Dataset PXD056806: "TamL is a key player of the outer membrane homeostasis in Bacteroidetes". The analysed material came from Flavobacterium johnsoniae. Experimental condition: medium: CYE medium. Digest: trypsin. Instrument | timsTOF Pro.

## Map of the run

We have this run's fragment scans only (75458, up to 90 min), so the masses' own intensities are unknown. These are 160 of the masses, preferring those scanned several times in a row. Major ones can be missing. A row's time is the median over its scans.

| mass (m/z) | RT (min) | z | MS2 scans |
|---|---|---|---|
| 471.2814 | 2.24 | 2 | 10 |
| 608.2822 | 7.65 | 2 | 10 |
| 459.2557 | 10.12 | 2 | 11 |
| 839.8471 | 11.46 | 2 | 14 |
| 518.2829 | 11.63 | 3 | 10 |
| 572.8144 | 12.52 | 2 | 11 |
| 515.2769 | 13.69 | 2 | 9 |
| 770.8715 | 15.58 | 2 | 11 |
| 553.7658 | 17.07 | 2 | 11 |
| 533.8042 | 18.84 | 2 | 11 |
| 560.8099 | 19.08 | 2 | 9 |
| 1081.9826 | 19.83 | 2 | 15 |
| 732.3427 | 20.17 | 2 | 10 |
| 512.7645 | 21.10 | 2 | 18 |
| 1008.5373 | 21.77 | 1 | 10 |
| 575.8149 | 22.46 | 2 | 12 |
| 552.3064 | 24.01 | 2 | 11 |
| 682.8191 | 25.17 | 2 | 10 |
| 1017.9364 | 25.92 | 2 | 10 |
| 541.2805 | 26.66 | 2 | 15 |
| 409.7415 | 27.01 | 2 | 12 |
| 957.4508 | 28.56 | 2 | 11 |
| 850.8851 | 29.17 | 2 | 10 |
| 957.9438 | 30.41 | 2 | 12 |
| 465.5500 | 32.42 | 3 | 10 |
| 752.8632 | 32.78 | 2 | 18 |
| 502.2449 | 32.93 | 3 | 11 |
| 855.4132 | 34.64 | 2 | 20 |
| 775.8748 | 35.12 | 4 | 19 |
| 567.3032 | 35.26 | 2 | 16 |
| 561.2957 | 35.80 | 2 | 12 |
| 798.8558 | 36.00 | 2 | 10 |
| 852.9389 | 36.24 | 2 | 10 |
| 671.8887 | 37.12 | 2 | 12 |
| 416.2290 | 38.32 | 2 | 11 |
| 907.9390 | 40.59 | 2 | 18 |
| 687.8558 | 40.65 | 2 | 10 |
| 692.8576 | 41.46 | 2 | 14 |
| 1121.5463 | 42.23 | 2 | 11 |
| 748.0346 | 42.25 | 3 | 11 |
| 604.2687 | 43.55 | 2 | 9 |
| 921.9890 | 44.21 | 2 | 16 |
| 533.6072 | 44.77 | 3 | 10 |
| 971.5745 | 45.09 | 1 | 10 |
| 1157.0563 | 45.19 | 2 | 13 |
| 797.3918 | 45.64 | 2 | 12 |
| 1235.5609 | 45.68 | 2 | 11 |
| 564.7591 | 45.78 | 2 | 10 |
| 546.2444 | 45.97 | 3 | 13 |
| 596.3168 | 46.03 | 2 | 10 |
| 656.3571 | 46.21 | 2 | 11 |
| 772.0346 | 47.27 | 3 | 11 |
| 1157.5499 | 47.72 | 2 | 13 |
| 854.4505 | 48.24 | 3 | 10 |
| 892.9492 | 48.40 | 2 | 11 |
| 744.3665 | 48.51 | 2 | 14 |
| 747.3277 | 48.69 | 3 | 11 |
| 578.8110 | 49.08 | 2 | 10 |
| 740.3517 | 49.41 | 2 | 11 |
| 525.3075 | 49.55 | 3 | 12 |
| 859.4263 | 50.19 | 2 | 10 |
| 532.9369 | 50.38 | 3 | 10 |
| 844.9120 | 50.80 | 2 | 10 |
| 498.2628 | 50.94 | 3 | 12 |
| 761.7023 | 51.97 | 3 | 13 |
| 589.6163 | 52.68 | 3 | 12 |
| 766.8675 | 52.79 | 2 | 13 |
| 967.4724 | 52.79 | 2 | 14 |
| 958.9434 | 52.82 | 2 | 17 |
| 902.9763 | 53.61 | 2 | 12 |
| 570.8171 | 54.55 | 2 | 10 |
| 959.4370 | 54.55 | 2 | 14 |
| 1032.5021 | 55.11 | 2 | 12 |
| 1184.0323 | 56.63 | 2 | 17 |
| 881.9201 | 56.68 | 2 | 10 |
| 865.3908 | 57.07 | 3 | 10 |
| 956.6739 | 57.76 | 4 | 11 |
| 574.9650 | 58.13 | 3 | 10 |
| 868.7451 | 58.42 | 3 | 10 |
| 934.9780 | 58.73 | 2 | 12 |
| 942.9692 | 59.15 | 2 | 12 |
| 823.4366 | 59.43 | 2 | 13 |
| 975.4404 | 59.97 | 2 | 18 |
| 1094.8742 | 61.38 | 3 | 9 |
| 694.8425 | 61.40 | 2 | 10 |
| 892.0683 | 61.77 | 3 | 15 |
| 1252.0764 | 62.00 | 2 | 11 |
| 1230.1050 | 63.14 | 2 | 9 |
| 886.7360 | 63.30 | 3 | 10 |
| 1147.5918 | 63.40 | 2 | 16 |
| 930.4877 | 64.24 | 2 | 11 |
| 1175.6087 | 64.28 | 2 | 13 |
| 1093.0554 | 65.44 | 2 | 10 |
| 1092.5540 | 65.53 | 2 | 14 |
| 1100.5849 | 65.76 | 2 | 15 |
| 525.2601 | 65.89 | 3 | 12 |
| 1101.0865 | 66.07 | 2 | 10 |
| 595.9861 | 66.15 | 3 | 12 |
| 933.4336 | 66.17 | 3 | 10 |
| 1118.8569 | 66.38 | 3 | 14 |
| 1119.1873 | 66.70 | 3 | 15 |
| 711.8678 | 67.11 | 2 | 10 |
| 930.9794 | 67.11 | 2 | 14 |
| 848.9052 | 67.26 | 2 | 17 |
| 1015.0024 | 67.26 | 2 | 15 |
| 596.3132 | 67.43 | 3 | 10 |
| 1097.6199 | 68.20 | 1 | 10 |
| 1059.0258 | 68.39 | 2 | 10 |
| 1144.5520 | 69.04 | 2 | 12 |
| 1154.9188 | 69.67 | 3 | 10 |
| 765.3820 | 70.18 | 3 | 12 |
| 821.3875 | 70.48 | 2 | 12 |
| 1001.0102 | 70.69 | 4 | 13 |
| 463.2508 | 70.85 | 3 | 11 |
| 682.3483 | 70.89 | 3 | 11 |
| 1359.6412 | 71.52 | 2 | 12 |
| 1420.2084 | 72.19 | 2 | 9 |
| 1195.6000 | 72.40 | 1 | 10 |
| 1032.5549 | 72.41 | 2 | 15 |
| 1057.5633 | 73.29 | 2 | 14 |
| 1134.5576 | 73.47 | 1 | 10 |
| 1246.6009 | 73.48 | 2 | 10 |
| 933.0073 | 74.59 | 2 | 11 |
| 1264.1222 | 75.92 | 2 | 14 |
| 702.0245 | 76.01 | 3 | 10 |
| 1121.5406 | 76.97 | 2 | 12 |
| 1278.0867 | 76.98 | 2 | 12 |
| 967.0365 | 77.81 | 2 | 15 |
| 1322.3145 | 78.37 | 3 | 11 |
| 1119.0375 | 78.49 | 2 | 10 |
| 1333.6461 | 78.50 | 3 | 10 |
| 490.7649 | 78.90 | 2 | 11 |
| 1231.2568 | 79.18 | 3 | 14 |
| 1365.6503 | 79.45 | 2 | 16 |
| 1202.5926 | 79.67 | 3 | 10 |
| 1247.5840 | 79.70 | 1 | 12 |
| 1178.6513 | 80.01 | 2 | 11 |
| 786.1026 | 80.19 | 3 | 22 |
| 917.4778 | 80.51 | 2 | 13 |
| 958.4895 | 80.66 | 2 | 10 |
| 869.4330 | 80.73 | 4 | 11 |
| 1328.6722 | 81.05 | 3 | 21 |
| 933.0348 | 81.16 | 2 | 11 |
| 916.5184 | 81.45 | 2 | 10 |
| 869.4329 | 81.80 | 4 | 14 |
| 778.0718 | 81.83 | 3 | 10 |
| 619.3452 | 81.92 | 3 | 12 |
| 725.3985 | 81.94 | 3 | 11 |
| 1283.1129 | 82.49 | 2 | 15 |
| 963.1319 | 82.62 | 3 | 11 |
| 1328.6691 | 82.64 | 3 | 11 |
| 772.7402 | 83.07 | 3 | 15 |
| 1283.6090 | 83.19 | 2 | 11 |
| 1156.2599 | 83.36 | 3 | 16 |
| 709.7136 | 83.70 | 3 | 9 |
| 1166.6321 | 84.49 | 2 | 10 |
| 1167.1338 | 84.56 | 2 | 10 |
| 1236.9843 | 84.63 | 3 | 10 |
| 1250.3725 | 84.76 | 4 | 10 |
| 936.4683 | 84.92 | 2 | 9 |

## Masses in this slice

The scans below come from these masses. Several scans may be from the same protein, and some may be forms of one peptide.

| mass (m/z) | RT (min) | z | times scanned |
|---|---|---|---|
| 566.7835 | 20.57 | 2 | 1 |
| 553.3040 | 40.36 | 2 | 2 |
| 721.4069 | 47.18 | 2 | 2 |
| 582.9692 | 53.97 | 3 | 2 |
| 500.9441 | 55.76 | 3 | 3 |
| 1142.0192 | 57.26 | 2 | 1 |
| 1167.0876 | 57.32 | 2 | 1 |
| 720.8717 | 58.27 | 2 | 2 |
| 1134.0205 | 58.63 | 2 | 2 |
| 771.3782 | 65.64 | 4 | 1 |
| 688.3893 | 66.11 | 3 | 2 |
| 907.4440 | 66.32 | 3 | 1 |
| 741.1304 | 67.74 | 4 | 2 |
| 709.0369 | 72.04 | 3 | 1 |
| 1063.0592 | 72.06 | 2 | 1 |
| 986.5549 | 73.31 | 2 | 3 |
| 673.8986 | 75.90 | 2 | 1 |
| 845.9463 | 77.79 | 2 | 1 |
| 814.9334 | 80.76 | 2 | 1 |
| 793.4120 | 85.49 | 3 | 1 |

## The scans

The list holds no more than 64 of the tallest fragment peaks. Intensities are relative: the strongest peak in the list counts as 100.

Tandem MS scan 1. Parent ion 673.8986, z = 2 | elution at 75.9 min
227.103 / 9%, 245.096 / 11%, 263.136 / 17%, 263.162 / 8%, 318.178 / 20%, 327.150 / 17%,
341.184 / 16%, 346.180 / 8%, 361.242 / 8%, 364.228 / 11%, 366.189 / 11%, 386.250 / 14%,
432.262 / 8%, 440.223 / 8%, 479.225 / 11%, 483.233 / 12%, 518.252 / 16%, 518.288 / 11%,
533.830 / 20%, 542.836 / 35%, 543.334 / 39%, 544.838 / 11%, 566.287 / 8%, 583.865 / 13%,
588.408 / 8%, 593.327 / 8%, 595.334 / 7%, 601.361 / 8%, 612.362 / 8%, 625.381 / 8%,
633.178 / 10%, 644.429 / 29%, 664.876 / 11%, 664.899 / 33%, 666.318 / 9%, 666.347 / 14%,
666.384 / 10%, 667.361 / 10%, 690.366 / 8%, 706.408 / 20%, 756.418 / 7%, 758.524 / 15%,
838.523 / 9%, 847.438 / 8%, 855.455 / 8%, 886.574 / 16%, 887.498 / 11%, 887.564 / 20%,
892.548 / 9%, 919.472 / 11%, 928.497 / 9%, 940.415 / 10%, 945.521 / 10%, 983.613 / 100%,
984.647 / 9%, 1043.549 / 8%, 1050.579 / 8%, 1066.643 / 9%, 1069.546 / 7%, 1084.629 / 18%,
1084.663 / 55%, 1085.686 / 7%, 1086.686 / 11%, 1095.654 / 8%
Peptide call: YVTPEIGLLTLK
Posterior probability: 0.90
Source protein: S1 motif domain-containing protein (SAMN05444388_101924, A0A1M5HMM2)
Assignments:
b2: 263.136
b3-H2O: 346.180
y3: 361.242
y10-H2O(2+): 533.830
y10(2+): 542.836
y10(2+) 13C: 543.334
y11-NH3(2+): 583.865
y6: 644.429
parent-H2O(2+): 664.899
b8-H2O: 855.455
y8: 886.574
y9: 983.613
y10-H2O: 1066.643
y10: 1084.663

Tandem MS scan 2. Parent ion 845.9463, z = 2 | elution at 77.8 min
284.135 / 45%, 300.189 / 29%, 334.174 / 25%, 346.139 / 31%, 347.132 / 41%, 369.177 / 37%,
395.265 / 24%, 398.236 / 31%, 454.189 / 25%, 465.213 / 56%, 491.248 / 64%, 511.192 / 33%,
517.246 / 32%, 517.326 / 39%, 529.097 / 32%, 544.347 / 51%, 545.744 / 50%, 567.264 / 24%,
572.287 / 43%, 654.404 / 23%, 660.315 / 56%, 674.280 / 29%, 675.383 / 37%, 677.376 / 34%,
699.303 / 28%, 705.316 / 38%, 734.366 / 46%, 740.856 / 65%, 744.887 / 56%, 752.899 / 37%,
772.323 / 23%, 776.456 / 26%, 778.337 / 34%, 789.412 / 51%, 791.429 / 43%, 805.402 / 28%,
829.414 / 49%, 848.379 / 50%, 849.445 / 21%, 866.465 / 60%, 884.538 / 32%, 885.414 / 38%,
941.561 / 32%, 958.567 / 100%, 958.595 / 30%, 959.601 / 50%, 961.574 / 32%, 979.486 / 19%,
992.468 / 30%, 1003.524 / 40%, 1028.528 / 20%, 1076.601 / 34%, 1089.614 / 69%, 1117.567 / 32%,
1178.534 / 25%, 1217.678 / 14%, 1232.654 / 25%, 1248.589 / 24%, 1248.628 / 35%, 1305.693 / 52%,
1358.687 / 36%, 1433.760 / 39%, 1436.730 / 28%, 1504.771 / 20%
Peptide call: SVAESQMGLIMNGLLK
Posterior probability: 0.90
Source protein: Transporter, SSS family (SAMN05444388_11019, A0A1M5SIZ8)
Assignments:
b4-H2O: 369.177
y5: 544.347
y6: 675.383
y14(2+): 752.899
b8-H2O: 772.323
y8-NH3: 884.538
b9-H2O: 885.414
y9-NH3: 941.561
y9: 958.567
y10: 1089.614
y11: 1217.678
y13: 1433.760
y14: 1504.771

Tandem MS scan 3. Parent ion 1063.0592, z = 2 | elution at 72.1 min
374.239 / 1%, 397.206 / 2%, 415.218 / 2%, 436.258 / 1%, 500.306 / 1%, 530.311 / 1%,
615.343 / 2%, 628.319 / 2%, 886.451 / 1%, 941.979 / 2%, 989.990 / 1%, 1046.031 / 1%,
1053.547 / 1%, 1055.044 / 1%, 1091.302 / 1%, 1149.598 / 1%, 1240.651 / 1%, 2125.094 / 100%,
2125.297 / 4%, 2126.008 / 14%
Peptide call: ELTALSVGDYVTHIDHGIGK
Posterior probability: 0.90
Source protein: Transcription-repair-coupling factor (mfd, A5FKM8)
Assignments:
y4: 374.239
b4-H2O: 397.206
b4: 415.218
b6: 615.343
b9: 886.451
y18(2+): 941.979
b19(2+): 989.990
parent: 2125.094

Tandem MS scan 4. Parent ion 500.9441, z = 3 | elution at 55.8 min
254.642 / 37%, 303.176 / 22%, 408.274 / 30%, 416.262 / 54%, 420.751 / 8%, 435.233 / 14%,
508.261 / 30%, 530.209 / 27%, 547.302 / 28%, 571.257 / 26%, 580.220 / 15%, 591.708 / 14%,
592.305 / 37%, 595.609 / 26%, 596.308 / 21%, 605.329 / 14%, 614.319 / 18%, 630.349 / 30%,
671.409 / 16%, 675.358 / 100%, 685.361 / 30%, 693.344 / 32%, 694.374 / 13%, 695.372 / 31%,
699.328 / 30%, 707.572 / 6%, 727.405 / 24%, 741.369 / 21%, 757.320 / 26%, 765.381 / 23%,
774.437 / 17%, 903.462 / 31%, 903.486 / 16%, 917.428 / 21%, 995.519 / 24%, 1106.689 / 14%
Peptide call: IENIKEVAGMIQR
Posterior probability: 0.99
Source protein: Transcription-repair-coupling factor (mfd, A5FKM8)
Assignments:
y2: 303.176
y3: 416.262
y4: 547.302
y6: 675.358
y12-H2O(2+): 685.361
y12(2+): 694.374
b6: 727.405
y7: 774.437
y8: 903.462

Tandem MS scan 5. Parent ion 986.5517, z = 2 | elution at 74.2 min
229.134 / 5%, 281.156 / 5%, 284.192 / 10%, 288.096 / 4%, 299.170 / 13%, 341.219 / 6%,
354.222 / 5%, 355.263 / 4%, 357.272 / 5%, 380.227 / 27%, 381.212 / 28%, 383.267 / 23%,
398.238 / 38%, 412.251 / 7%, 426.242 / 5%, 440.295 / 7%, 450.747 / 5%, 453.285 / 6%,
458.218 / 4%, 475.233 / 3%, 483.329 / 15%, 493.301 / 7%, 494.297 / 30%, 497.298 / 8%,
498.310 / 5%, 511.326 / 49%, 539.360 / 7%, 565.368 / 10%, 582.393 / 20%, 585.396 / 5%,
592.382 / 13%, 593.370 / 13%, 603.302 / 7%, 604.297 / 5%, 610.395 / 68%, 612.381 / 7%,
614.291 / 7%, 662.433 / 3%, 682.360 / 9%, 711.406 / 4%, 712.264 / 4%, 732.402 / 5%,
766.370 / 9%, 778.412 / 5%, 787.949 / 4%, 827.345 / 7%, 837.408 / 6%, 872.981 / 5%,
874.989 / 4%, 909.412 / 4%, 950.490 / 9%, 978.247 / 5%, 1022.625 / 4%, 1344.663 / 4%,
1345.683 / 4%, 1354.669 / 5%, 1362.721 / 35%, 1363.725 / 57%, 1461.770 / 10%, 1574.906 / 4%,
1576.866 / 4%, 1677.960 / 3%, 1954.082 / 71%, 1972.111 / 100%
Peptide call: QVAVLVPTTILAYQHYR
Posterior probability: 0.99
Source protein: Transcription-repair-coupling factor (mfd, A5FKM8)
Assignments:
b3-H2O: 281.156
b3: 299.170
b4-H2O: 380.227
b4-NH3: 381.212
internal VAVL: 383.267
b4: 398.238
y3-NH3: 458.218
y3: 475.233
a5: 483.329
b5-NH3: 494.297
b5: 511.326
b6-H2O: 592.382
b6-NH3: 593.370
y4: 603.302
b6: 610.395
y5: 766.370
y13(2+): 787.949
y6: 837.408
y15(2+): 872.981
y7: 950.490
b10: 1022.625
y11-NH3: 1345.683
y11: 1362.721
y11 13C: 1363.725
y12: 1461.770
parent: 1972.111

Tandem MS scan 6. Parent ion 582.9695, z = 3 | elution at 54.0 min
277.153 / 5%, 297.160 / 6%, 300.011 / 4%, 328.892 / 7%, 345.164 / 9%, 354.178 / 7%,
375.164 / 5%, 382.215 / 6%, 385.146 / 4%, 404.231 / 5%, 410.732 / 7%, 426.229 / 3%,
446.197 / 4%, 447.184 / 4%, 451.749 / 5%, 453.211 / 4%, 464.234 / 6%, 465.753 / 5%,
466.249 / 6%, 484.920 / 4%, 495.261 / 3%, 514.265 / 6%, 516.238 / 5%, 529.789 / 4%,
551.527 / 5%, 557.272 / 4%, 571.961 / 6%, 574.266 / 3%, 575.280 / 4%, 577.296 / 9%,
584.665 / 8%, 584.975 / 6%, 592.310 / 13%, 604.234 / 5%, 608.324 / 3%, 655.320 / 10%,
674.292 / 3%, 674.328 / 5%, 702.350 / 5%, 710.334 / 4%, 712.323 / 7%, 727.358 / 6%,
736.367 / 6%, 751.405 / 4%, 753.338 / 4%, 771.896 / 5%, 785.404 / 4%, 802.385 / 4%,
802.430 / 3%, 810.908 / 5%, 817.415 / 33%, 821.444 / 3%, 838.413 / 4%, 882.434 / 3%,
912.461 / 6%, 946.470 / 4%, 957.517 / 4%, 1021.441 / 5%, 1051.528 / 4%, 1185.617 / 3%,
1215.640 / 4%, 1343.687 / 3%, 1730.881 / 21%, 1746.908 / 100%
Peptide call: KFEFHIQPQPSFNK
Posterior probability: 0.99
Source protein: Transcription-repair-coupling factor (mfd, A5FKM8)
Assignments:
internal QPQ: 354.178
y8-H2O(2+): 464.234
b7(2+): 465.753
y4: 495.261
b8(2+): 514.265
y9(2+): 529.789
internal PQPSF: 557.272
y5-NH3: 575.280
parent-NH3(3+): 577.296
y5: 592.310
y6-H2O: 702.350
y12-H2O(2+): 727.358
y12(2+): 736.367
b6-NH3: 785.404
b6: 802.430
y7: 817.415
b7-H2O: 912.461
parent: 1746.908

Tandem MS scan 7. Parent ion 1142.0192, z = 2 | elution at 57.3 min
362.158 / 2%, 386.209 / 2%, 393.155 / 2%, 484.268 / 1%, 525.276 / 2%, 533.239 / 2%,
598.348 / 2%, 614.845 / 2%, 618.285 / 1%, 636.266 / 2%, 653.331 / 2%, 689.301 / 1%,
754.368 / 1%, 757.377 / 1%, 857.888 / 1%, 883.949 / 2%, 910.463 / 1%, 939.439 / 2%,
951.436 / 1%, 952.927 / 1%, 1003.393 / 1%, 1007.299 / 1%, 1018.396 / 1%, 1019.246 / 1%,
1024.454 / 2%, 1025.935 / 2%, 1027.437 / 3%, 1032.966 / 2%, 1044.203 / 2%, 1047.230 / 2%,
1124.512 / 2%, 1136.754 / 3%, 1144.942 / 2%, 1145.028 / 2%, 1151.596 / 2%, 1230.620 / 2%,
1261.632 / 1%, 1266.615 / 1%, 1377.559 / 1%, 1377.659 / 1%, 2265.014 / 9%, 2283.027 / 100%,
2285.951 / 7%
Peptide call: NYTQEYM[Oxidation]ADQLGVTQAGYSK
Posterior probability: 0.90
Source protein: Transcriptional regulator, XRE family (Fjoh_4208, A5FC55)
Assignments:
y5: 525.276
b5: 636.266
y6: 653.331
y7: 754.368
y9: 910.463
y17(2+): 952.927
y11: 1151.596
y12: 1266.615
parent: 2283.027

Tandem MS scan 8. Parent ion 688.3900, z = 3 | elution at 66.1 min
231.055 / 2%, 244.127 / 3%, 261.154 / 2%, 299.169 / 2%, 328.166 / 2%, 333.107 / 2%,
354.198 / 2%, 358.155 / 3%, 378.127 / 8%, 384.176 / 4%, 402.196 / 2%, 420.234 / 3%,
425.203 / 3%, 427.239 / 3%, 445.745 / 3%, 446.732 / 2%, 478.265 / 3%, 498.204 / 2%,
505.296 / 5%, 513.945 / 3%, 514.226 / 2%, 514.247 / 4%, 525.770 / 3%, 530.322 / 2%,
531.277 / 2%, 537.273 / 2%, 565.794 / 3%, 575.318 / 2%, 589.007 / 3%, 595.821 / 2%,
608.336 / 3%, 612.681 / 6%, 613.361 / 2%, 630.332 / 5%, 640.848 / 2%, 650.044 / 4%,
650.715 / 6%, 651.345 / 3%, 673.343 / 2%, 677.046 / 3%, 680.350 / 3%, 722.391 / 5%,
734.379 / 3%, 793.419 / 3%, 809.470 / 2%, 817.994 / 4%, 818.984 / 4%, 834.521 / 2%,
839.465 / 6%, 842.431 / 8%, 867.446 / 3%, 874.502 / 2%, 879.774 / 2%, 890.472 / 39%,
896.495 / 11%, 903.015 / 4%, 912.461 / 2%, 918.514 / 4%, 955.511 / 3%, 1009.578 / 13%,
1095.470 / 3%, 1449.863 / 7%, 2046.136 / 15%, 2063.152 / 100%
Peptide call: DLAEGKLDIVIGTHQLVNK
Posterior probability: 0.90
Source protein: Transcription-repair-coupling factor (mfd, A5FKM8)
Assignments:
y2-NH3: 244.127
y2: 261.154
y7(2+): 420.234
b9(2+): 478.265
y9(2+): 505.296
y18(3+): 650.044
y15-NH3(2+): 809.470
y15(2+): 817.994
y7: 839.465
b8: 842.431
y8: 896.495
b9: 955.511
y9: 1009.578
y13: 1449.863
parent: 2063.152

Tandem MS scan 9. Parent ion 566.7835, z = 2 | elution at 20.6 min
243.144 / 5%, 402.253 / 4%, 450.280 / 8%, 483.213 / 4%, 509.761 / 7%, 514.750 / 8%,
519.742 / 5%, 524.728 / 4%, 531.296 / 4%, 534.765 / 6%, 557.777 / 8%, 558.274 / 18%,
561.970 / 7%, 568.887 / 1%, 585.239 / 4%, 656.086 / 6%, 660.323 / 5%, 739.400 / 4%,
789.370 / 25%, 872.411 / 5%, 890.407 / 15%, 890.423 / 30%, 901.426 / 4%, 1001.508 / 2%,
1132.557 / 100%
Peptide call: NKTEEELNR
Posterior probability: 0.99
Source protein: Transcriptional regulator, XRE family (Fjoh_4208, A5FC55)
Assignments:
b2: 243.144
y3: 402.253
y8(2+): 509.761
y4: 531.296
parent-H2O(2+): 557.777
parent-NH3(2+): 558.274
y5: 660.323
y6: 789.370
y7-H2O: 872.411
y7: 890.423
y8-NH3: 1001.508
parent: 1132.557

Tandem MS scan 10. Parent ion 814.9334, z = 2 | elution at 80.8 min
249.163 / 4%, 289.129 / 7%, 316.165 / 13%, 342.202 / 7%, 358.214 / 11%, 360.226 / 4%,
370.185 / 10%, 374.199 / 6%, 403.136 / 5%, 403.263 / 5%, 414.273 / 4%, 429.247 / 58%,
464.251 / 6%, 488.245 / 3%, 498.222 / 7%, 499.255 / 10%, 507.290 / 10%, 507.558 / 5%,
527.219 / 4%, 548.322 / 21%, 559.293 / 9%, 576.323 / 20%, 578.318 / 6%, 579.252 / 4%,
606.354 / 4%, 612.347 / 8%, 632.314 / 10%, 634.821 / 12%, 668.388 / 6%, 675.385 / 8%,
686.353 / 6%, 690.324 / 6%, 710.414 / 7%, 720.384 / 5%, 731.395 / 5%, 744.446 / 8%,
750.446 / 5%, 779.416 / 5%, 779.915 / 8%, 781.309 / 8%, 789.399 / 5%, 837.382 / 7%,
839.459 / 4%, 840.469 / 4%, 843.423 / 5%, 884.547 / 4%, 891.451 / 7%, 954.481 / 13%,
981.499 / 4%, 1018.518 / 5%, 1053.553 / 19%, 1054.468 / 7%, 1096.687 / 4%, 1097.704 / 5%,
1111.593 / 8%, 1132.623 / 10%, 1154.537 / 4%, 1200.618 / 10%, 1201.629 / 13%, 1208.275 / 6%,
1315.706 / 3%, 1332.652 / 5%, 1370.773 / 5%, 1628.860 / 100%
Peptide call: APFLFVDEVISYTK
Posterior probability: 0.90
Other contenders: APFLFVDEVLSYTK (confidence 0.10)
The sequence fits with Ile and with Leu.
Source protein: Beta-hydroxyacyl-(Acyl-carrier-protein) dehydratase, FabA/FabZ (Fjoh_4689, A5FAT7)
Assignments (best match):
b3: 316.165
internal EVI: 342.202
internal PFL: 358.214
b4: 429.247
a5: 548.322
b5: 576.323
b6: 675.385
y6: 710.414
y13(2+): 779.416
y13(2+) 13C: 779.915
y7: 839.459
y8: 954.481
b9: 1018.518
y9: 1053.553
y10: 1200.618
y10 13C: 1201.629
parent: 1628.860

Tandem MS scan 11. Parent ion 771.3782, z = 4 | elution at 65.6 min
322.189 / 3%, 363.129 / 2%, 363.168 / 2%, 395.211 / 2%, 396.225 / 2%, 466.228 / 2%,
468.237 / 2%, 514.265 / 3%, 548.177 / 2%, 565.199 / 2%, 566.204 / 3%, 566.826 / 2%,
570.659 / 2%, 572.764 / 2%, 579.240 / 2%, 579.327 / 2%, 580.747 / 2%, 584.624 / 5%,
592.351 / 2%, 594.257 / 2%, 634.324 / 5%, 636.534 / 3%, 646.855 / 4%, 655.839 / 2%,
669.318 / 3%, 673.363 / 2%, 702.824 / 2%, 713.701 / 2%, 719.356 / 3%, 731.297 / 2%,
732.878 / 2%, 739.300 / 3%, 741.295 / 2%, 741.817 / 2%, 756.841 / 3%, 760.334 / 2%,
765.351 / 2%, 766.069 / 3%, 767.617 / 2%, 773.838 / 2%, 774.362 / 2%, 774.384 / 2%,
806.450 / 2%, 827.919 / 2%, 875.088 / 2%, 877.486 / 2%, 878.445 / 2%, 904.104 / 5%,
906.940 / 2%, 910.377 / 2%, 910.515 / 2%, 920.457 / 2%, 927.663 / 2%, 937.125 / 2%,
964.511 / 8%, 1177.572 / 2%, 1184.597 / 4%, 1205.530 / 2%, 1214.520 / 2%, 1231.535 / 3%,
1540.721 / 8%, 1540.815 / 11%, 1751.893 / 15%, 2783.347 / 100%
Peptide call: no peptide assigned

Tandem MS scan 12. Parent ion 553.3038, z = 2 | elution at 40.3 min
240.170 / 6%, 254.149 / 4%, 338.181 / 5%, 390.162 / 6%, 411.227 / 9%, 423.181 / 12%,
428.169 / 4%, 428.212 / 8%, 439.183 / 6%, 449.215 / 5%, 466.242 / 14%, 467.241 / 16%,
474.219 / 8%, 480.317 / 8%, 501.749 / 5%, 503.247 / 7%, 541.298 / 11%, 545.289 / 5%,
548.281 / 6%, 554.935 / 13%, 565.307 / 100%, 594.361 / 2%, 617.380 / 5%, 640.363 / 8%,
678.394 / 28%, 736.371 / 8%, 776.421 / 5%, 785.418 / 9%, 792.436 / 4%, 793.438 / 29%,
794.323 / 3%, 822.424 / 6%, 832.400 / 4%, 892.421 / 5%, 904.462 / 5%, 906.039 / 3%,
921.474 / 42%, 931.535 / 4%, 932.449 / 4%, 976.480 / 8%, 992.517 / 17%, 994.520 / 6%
Peptide call: LAENIVQYR
Posterior probability: 0.99
Source protein: S1 motif domain-containing protein (SAMN05444388_101924, A0A1M5HMM2)
Assignments:
y2: 338.181
b4: 428.212
y3-NH3: 449.215
y3: 466.242
b5: 541.298
y4-NH3: 548.281
y4: 565.307
b6: 640.363
y5: 678.394
y6: 792.436
y7-NH3: 904.462
y7: 921.474
y8: 992.517

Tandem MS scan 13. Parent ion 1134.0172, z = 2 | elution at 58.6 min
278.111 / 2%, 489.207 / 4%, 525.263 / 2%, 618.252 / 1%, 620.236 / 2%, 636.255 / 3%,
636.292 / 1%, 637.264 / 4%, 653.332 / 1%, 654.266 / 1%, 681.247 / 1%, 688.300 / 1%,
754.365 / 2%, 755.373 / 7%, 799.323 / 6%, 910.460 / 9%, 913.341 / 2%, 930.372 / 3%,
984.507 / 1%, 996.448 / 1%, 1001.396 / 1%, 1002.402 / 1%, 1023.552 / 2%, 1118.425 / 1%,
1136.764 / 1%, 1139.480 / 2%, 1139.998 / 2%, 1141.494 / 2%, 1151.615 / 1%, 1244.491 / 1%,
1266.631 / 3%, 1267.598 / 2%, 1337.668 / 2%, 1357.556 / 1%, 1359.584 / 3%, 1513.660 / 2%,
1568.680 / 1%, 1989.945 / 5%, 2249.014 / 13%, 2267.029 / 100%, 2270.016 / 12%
Compared with scan 7, this peptide measures about 16.00 Da lighter. The peaks in common include scan 7's b5, y5, y6, y7, y9, y11 and y12.
Peptide call: NYTQEYMADQLGVTQAGYSK
Posterior probability: 0.99
Source protein: Transcriptional regulator, XRE family (Fjoh_4208, A5FC55)
Assignments:
b2: 278.111
b4-H2O: 489.207
y5: 525.263
b5-H2O: 618.252
b5: 636.255
y6-NH3: 636.292
y6: 653.332
y7: 754.365
b6: 799.323
y9: 910.460
b7-NH3: 913.341
b7: 930.372
b8: 1001.396
b8 13C: 1002.402
y10: 1023.552
y11: 1151.615
b10: 1244.491
y12: 1266.631
y13: 1337.668
b11: 1357.556
b13: 1513.660
y18: 1989.945
parent: 2267.029

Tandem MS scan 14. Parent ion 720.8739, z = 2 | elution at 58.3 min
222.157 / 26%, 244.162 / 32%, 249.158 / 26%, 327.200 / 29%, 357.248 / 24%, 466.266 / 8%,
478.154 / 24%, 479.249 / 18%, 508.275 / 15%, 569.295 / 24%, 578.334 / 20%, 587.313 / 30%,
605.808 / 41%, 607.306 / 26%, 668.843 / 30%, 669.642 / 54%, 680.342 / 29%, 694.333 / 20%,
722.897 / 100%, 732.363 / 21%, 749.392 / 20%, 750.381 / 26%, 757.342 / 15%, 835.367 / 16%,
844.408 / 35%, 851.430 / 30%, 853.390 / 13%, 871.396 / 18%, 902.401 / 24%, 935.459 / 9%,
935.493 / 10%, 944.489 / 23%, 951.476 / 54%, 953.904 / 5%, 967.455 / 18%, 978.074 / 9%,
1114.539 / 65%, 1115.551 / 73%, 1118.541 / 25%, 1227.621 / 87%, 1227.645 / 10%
Peptide call: NVLYTTYDNLPK
Posterior probability: 0.99
Source protein: Transcription-repair-coupling factor (mfd, A5FKM8)
Assignments:
y2: 244.162
b3: 327.200
y3: 357.248
internal LYTT: 479.249
y5-NH3: 569.295
y10-NH3(2+): 605.808
y6-NH3: 732.363
y8: 951.476
y9: 1114.539
y9 13C: 1115.551
y10: 1227.621

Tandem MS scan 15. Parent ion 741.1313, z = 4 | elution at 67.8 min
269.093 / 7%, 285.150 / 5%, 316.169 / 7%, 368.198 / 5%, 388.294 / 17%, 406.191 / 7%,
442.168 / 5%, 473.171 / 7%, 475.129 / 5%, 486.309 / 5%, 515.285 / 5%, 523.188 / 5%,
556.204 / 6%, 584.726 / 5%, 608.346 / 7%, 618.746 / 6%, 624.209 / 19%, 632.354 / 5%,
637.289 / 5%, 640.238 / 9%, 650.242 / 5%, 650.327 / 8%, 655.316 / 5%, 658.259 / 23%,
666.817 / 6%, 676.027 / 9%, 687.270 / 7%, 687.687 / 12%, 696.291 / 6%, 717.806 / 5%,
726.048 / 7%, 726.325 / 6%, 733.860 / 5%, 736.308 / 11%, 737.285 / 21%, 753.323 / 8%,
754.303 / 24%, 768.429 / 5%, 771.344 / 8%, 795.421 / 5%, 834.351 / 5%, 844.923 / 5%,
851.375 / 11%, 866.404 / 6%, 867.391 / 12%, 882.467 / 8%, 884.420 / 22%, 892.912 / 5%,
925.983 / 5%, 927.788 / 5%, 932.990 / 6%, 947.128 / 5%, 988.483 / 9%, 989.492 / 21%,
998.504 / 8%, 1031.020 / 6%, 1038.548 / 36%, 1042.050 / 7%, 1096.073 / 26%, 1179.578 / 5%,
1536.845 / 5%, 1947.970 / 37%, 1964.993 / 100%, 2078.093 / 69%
Peptide call: GNSNNGNILINSNNGEALKELYEDKIK
Posterior probability: 0.90
Source protein: Transcriptional regulator, XRE family (Fjoh_4208, A5FC55)
Assignments:
y3: 388.294
y5: 632.354
b7-H2O: 640.238
b7: 658.259
b8-H2O: 753.323
b8-NH3: 754.303
y13(2+): 768.429
b8: 771.344
y6: 795.421
b9-H2O: 866.404
b9-NH3: 867.391
y15(2+): 882.467
b9: 884.420
y16(2+): 925.983
y18-NH3(2+): 1031.020
y19(2+): 1096.073
y17-NH3: 1947.970
y17: 1964.993
y18: 2078.093

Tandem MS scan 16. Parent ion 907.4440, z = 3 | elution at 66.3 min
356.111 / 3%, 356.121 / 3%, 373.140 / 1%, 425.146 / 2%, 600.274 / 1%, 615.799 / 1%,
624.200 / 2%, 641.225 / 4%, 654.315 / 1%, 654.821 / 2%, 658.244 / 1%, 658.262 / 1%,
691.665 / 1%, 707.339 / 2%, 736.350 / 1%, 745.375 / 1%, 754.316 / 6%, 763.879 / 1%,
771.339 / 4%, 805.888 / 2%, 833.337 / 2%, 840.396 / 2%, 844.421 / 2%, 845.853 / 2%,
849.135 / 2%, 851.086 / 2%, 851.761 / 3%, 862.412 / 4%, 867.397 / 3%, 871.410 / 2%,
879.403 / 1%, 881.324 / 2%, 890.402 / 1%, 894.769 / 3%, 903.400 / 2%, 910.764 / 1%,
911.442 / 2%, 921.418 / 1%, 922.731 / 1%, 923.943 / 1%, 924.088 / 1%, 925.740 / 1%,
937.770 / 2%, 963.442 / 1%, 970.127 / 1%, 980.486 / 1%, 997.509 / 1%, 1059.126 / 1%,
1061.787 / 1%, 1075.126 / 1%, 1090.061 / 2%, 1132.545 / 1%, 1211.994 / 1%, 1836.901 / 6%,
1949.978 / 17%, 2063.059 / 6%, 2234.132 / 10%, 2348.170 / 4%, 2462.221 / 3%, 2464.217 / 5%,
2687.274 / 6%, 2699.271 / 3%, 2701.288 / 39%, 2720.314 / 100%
Peptide call: GNSNNGNILINSNNGEALKELYEDK
Posterior probability: 0.90
Source protein: Transcriptional regulator, XRE family (Fjoh_4208, A5FC55)
Assignments:
b4-NH3: 356.121
b7-NH3: 641.225
b8-NH3: 754.316
b8: 771.339
y15(2+): 862.412
b9-NH3: 867.397
b10-NH3: 980.486
b10: 997.509
y16: 1836.901
y17: 1949.978
y18: 2063.059
y20: 2234.132
y21: 2348.170
y22: 2462.221
parent: 2720.314

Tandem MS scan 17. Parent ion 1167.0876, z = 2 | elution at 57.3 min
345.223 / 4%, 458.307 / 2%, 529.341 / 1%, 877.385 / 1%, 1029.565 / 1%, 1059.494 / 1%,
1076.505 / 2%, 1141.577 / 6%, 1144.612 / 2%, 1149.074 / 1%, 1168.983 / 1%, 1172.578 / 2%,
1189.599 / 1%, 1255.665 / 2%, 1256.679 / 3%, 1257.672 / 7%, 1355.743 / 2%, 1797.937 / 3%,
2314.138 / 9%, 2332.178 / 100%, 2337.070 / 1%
Peptide call: unidentified

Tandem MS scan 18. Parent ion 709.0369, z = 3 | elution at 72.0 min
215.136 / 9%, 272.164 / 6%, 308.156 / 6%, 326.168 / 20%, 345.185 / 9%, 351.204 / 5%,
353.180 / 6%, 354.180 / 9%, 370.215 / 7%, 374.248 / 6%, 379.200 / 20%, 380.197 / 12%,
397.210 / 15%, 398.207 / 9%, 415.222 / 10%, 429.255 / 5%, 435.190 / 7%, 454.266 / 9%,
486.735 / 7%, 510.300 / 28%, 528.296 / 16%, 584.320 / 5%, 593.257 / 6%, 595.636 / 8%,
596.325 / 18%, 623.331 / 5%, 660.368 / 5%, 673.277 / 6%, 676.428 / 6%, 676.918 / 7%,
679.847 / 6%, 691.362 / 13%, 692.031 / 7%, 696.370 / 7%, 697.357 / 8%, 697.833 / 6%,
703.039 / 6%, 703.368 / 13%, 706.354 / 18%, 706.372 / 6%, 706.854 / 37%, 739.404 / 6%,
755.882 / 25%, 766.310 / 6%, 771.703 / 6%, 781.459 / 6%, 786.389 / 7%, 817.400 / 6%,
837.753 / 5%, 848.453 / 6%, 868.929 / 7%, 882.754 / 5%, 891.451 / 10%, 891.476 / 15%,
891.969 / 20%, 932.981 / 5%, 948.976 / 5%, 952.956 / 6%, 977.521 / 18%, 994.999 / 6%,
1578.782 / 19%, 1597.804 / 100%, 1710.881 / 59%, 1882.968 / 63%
Peptide call: ELTALSVGDYVTHIDHGIGK
Posterior probability: 0.90
Source protein: Transcription-repair-coupling factor (mfd, A5FKM8)
Assignments:
a2: 215.136
b3-H2O: 326.168
y7(2+): 370.215
b4-H2O: 397.210
b4: 415.222
internal VGDY: 435.190
b5-H2O: 510.300
b5: 528.296
y13-H2O(2+): 697.357
y13-NH3(2+): 697.833
parent-H2O(3+): 703.039
parent-NH3(3+): 703.368
y13(2+): 706.354
y7: 739.404
y14(2+): 755.882
y17(2+): 891.451
y18-H2O(2+): 932.981
y9: 977.521
y15: 1597.804
y16: 1710.881
y18: 1882.968

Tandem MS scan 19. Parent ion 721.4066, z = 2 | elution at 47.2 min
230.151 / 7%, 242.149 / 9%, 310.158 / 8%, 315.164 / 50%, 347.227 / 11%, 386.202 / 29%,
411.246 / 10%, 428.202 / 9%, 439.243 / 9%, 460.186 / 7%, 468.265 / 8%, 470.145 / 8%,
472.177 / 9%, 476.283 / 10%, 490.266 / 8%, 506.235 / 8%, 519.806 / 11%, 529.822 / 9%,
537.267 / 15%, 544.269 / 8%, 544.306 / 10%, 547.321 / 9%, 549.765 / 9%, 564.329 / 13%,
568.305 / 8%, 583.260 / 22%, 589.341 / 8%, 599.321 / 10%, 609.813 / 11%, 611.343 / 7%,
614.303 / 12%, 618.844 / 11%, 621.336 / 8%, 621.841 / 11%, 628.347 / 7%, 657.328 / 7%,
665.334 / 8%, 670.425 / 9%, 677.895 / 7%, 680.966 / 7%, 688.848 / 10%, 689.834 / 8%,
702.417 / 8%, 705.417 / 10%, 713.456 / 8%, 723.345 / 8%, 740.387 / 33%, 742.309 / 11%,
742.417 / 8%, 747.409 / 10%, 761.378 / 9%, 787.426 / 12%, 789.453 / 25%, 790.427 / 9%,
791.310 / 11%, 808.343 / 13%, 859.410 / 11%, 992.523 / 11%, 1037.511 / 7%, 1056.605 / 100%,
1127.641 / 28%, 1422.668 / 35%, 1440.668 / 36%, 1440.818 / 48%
Peptide call: SVQAPAVSIQNTVK
Posterior probability: 0.99
Source protein: S1 motif domain-containing protein (SAMN05444388_101924, A0A1M5HMM2)
Assignments:
b3: 315.164
y3: 347.227
b4: 386.202
y10-H2O(2+): 519.806
b6-NH3: 537.267
y11(2+): 564.329
y5: 589.341
y12(2+): 628.347
y13(2+): 677.895
y6: 702.417
b8: 740.387
y7: 789.453
y10: 1056.605
y11: 1127.641

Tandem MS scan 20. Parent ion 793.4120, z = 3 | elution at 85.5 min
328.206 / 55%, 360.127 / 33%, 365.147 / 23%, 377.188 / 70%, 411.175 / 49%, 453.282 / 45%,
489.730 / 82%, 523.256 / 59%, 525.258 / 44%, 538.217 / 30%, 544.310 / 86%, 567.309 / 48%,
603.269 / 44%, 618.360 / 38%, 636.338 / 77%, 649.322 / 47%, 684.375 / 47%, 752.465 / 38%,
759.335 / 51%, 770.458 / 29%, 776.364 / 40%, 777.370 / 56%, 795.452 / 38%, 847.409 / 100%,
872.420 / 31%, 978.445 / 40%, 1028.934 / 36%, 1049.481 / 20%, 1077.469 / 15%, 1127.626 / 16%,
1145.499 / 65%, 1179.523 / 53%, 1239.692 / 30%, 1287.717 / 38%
Peptide call: IFDFIPGAILIEAMAQC[Carbamidomethyl]GGAGVK
Posterior probability: 0.90
Source protein: Beta-hydroxyacyl-(Acyl-carrier-protein) dehydratase, FabA/FabZ (Fjoh_4689, A5FAT7)
Assignments:
y10(2+): 489.730
b4: 523.256
b5: 636.338
y8-NH3: 759.335
y8: 776.364
y9: 847.409
y10: 978.445
y11: 1049.481

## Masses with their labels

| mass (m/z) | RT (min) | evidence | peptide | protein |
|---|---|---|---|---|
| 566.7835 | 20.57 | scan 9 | NKTEEELNR | Transcriptional regulator, XRE family (A5FC55) |
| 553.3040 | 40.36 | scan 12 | LAENIVQYR | S1 motif domain-containing protein (A0A1M5HMM2) |
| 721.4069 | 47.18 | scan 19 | SVQAPAVSIQNTVK | S1 motif domain-containing protein (A0A1M5HMM2) |
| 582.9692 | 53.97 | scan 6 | KFEFHIQPQPSFNK | mfd |
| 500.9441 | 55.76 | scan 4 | IENIKEVAGMIQR | mfd |
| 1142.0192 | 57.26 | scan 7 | NYTQEYM[Oxidation]ADQLGVTQAGYSK | Transcriptional regulator, XRE family (A5FC55) |
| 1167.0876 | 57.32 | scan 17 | unknown | - |
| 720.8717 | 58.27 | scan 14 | NVLYTTYDNLPK | mfd |
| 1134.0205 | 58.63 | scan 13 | NYTQEYMADQLGVTQAGYSK | Transcriptional regulator, XRE family (A5FC55) |
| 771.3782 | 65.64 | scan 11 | unknown | - |
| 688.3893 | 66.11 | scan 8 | DLAEGKLDIVIGTHQLVNK | mfd |
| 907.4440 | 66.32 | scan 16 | GNSNNGNILINSNNGEALKELYEDK | Transcriptional regulator, XRE family (A5FC55) |
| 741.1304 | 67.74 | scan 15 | GNSNNGNILINSNNGEALKELYEDKIK | Transcriptional regulator, XRE family (A5FC55) |
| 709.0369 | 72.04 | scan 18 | ELTALSVGDYVTHIDHGIGK | mfd |
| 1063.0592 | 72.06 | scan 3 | ELTALSVGDYVTHIDHGIGK | mfd |
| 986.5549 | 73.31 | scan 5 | QVAVLVPTTILAYQHYR | mfd |
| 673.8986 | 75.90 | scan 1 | YVTPEIGLLTLK | S1 motif domain-containing protein (A0A1M5HMM2) |
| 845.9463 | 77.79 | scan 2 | SVAESQMGLIMNGLLK | Transporter, SSS family (A0A1M5SIZ8) |
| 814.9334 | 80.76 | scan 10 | APFLFVDEVISYTK | Beta-hydroxyacyl-(Acyl-carrier-protein) dehydratase, FabA/FabZ (A5FAT7) |
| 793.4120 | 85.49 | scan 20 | IFDFIPGAILIEAMAQC[Carbamidomethyl]GGAGVK | Beta-hydroxyacyl-(Acyl-carrier-protein) dehydratase, FabA/FabZ (A5FAT7) |

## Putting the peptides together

- Scans 1, 12 and 19: 3 peptides of S1 motif domain-containing protein (SAMN05444388_101924, A0A1M5HMM2). These scans cover residues 10-23, 502-510 and 591-602 of its 707 residues.
- Scans 3, 4, 5, 6, 8, 14 and 18: 6 peptides of Transcription-repair-coupling factor (mfd, A5FKM8). These scans cover residues 4-15, 321-334, 434-453, 612-628, 659-677 and 780-792 of its 1121 residues.
- Scans 7, 9, 13, 15 and 16: 4 peptides of Transcriptional regulator, XRE family (Fjoh_4208, A5FC55). These scans cover residues 17-36, 80-106 and 113-121 of its 129 residues.
- Scans 10 and 20: 2 peptides of Beta-hydroxyacyl-(Acyl-carrier-protein) dehydratase, FabA/FabZ (Fjoh_4689, A5FAT7). These scans cover residues 13-26 and 48-70 of its 137 residues.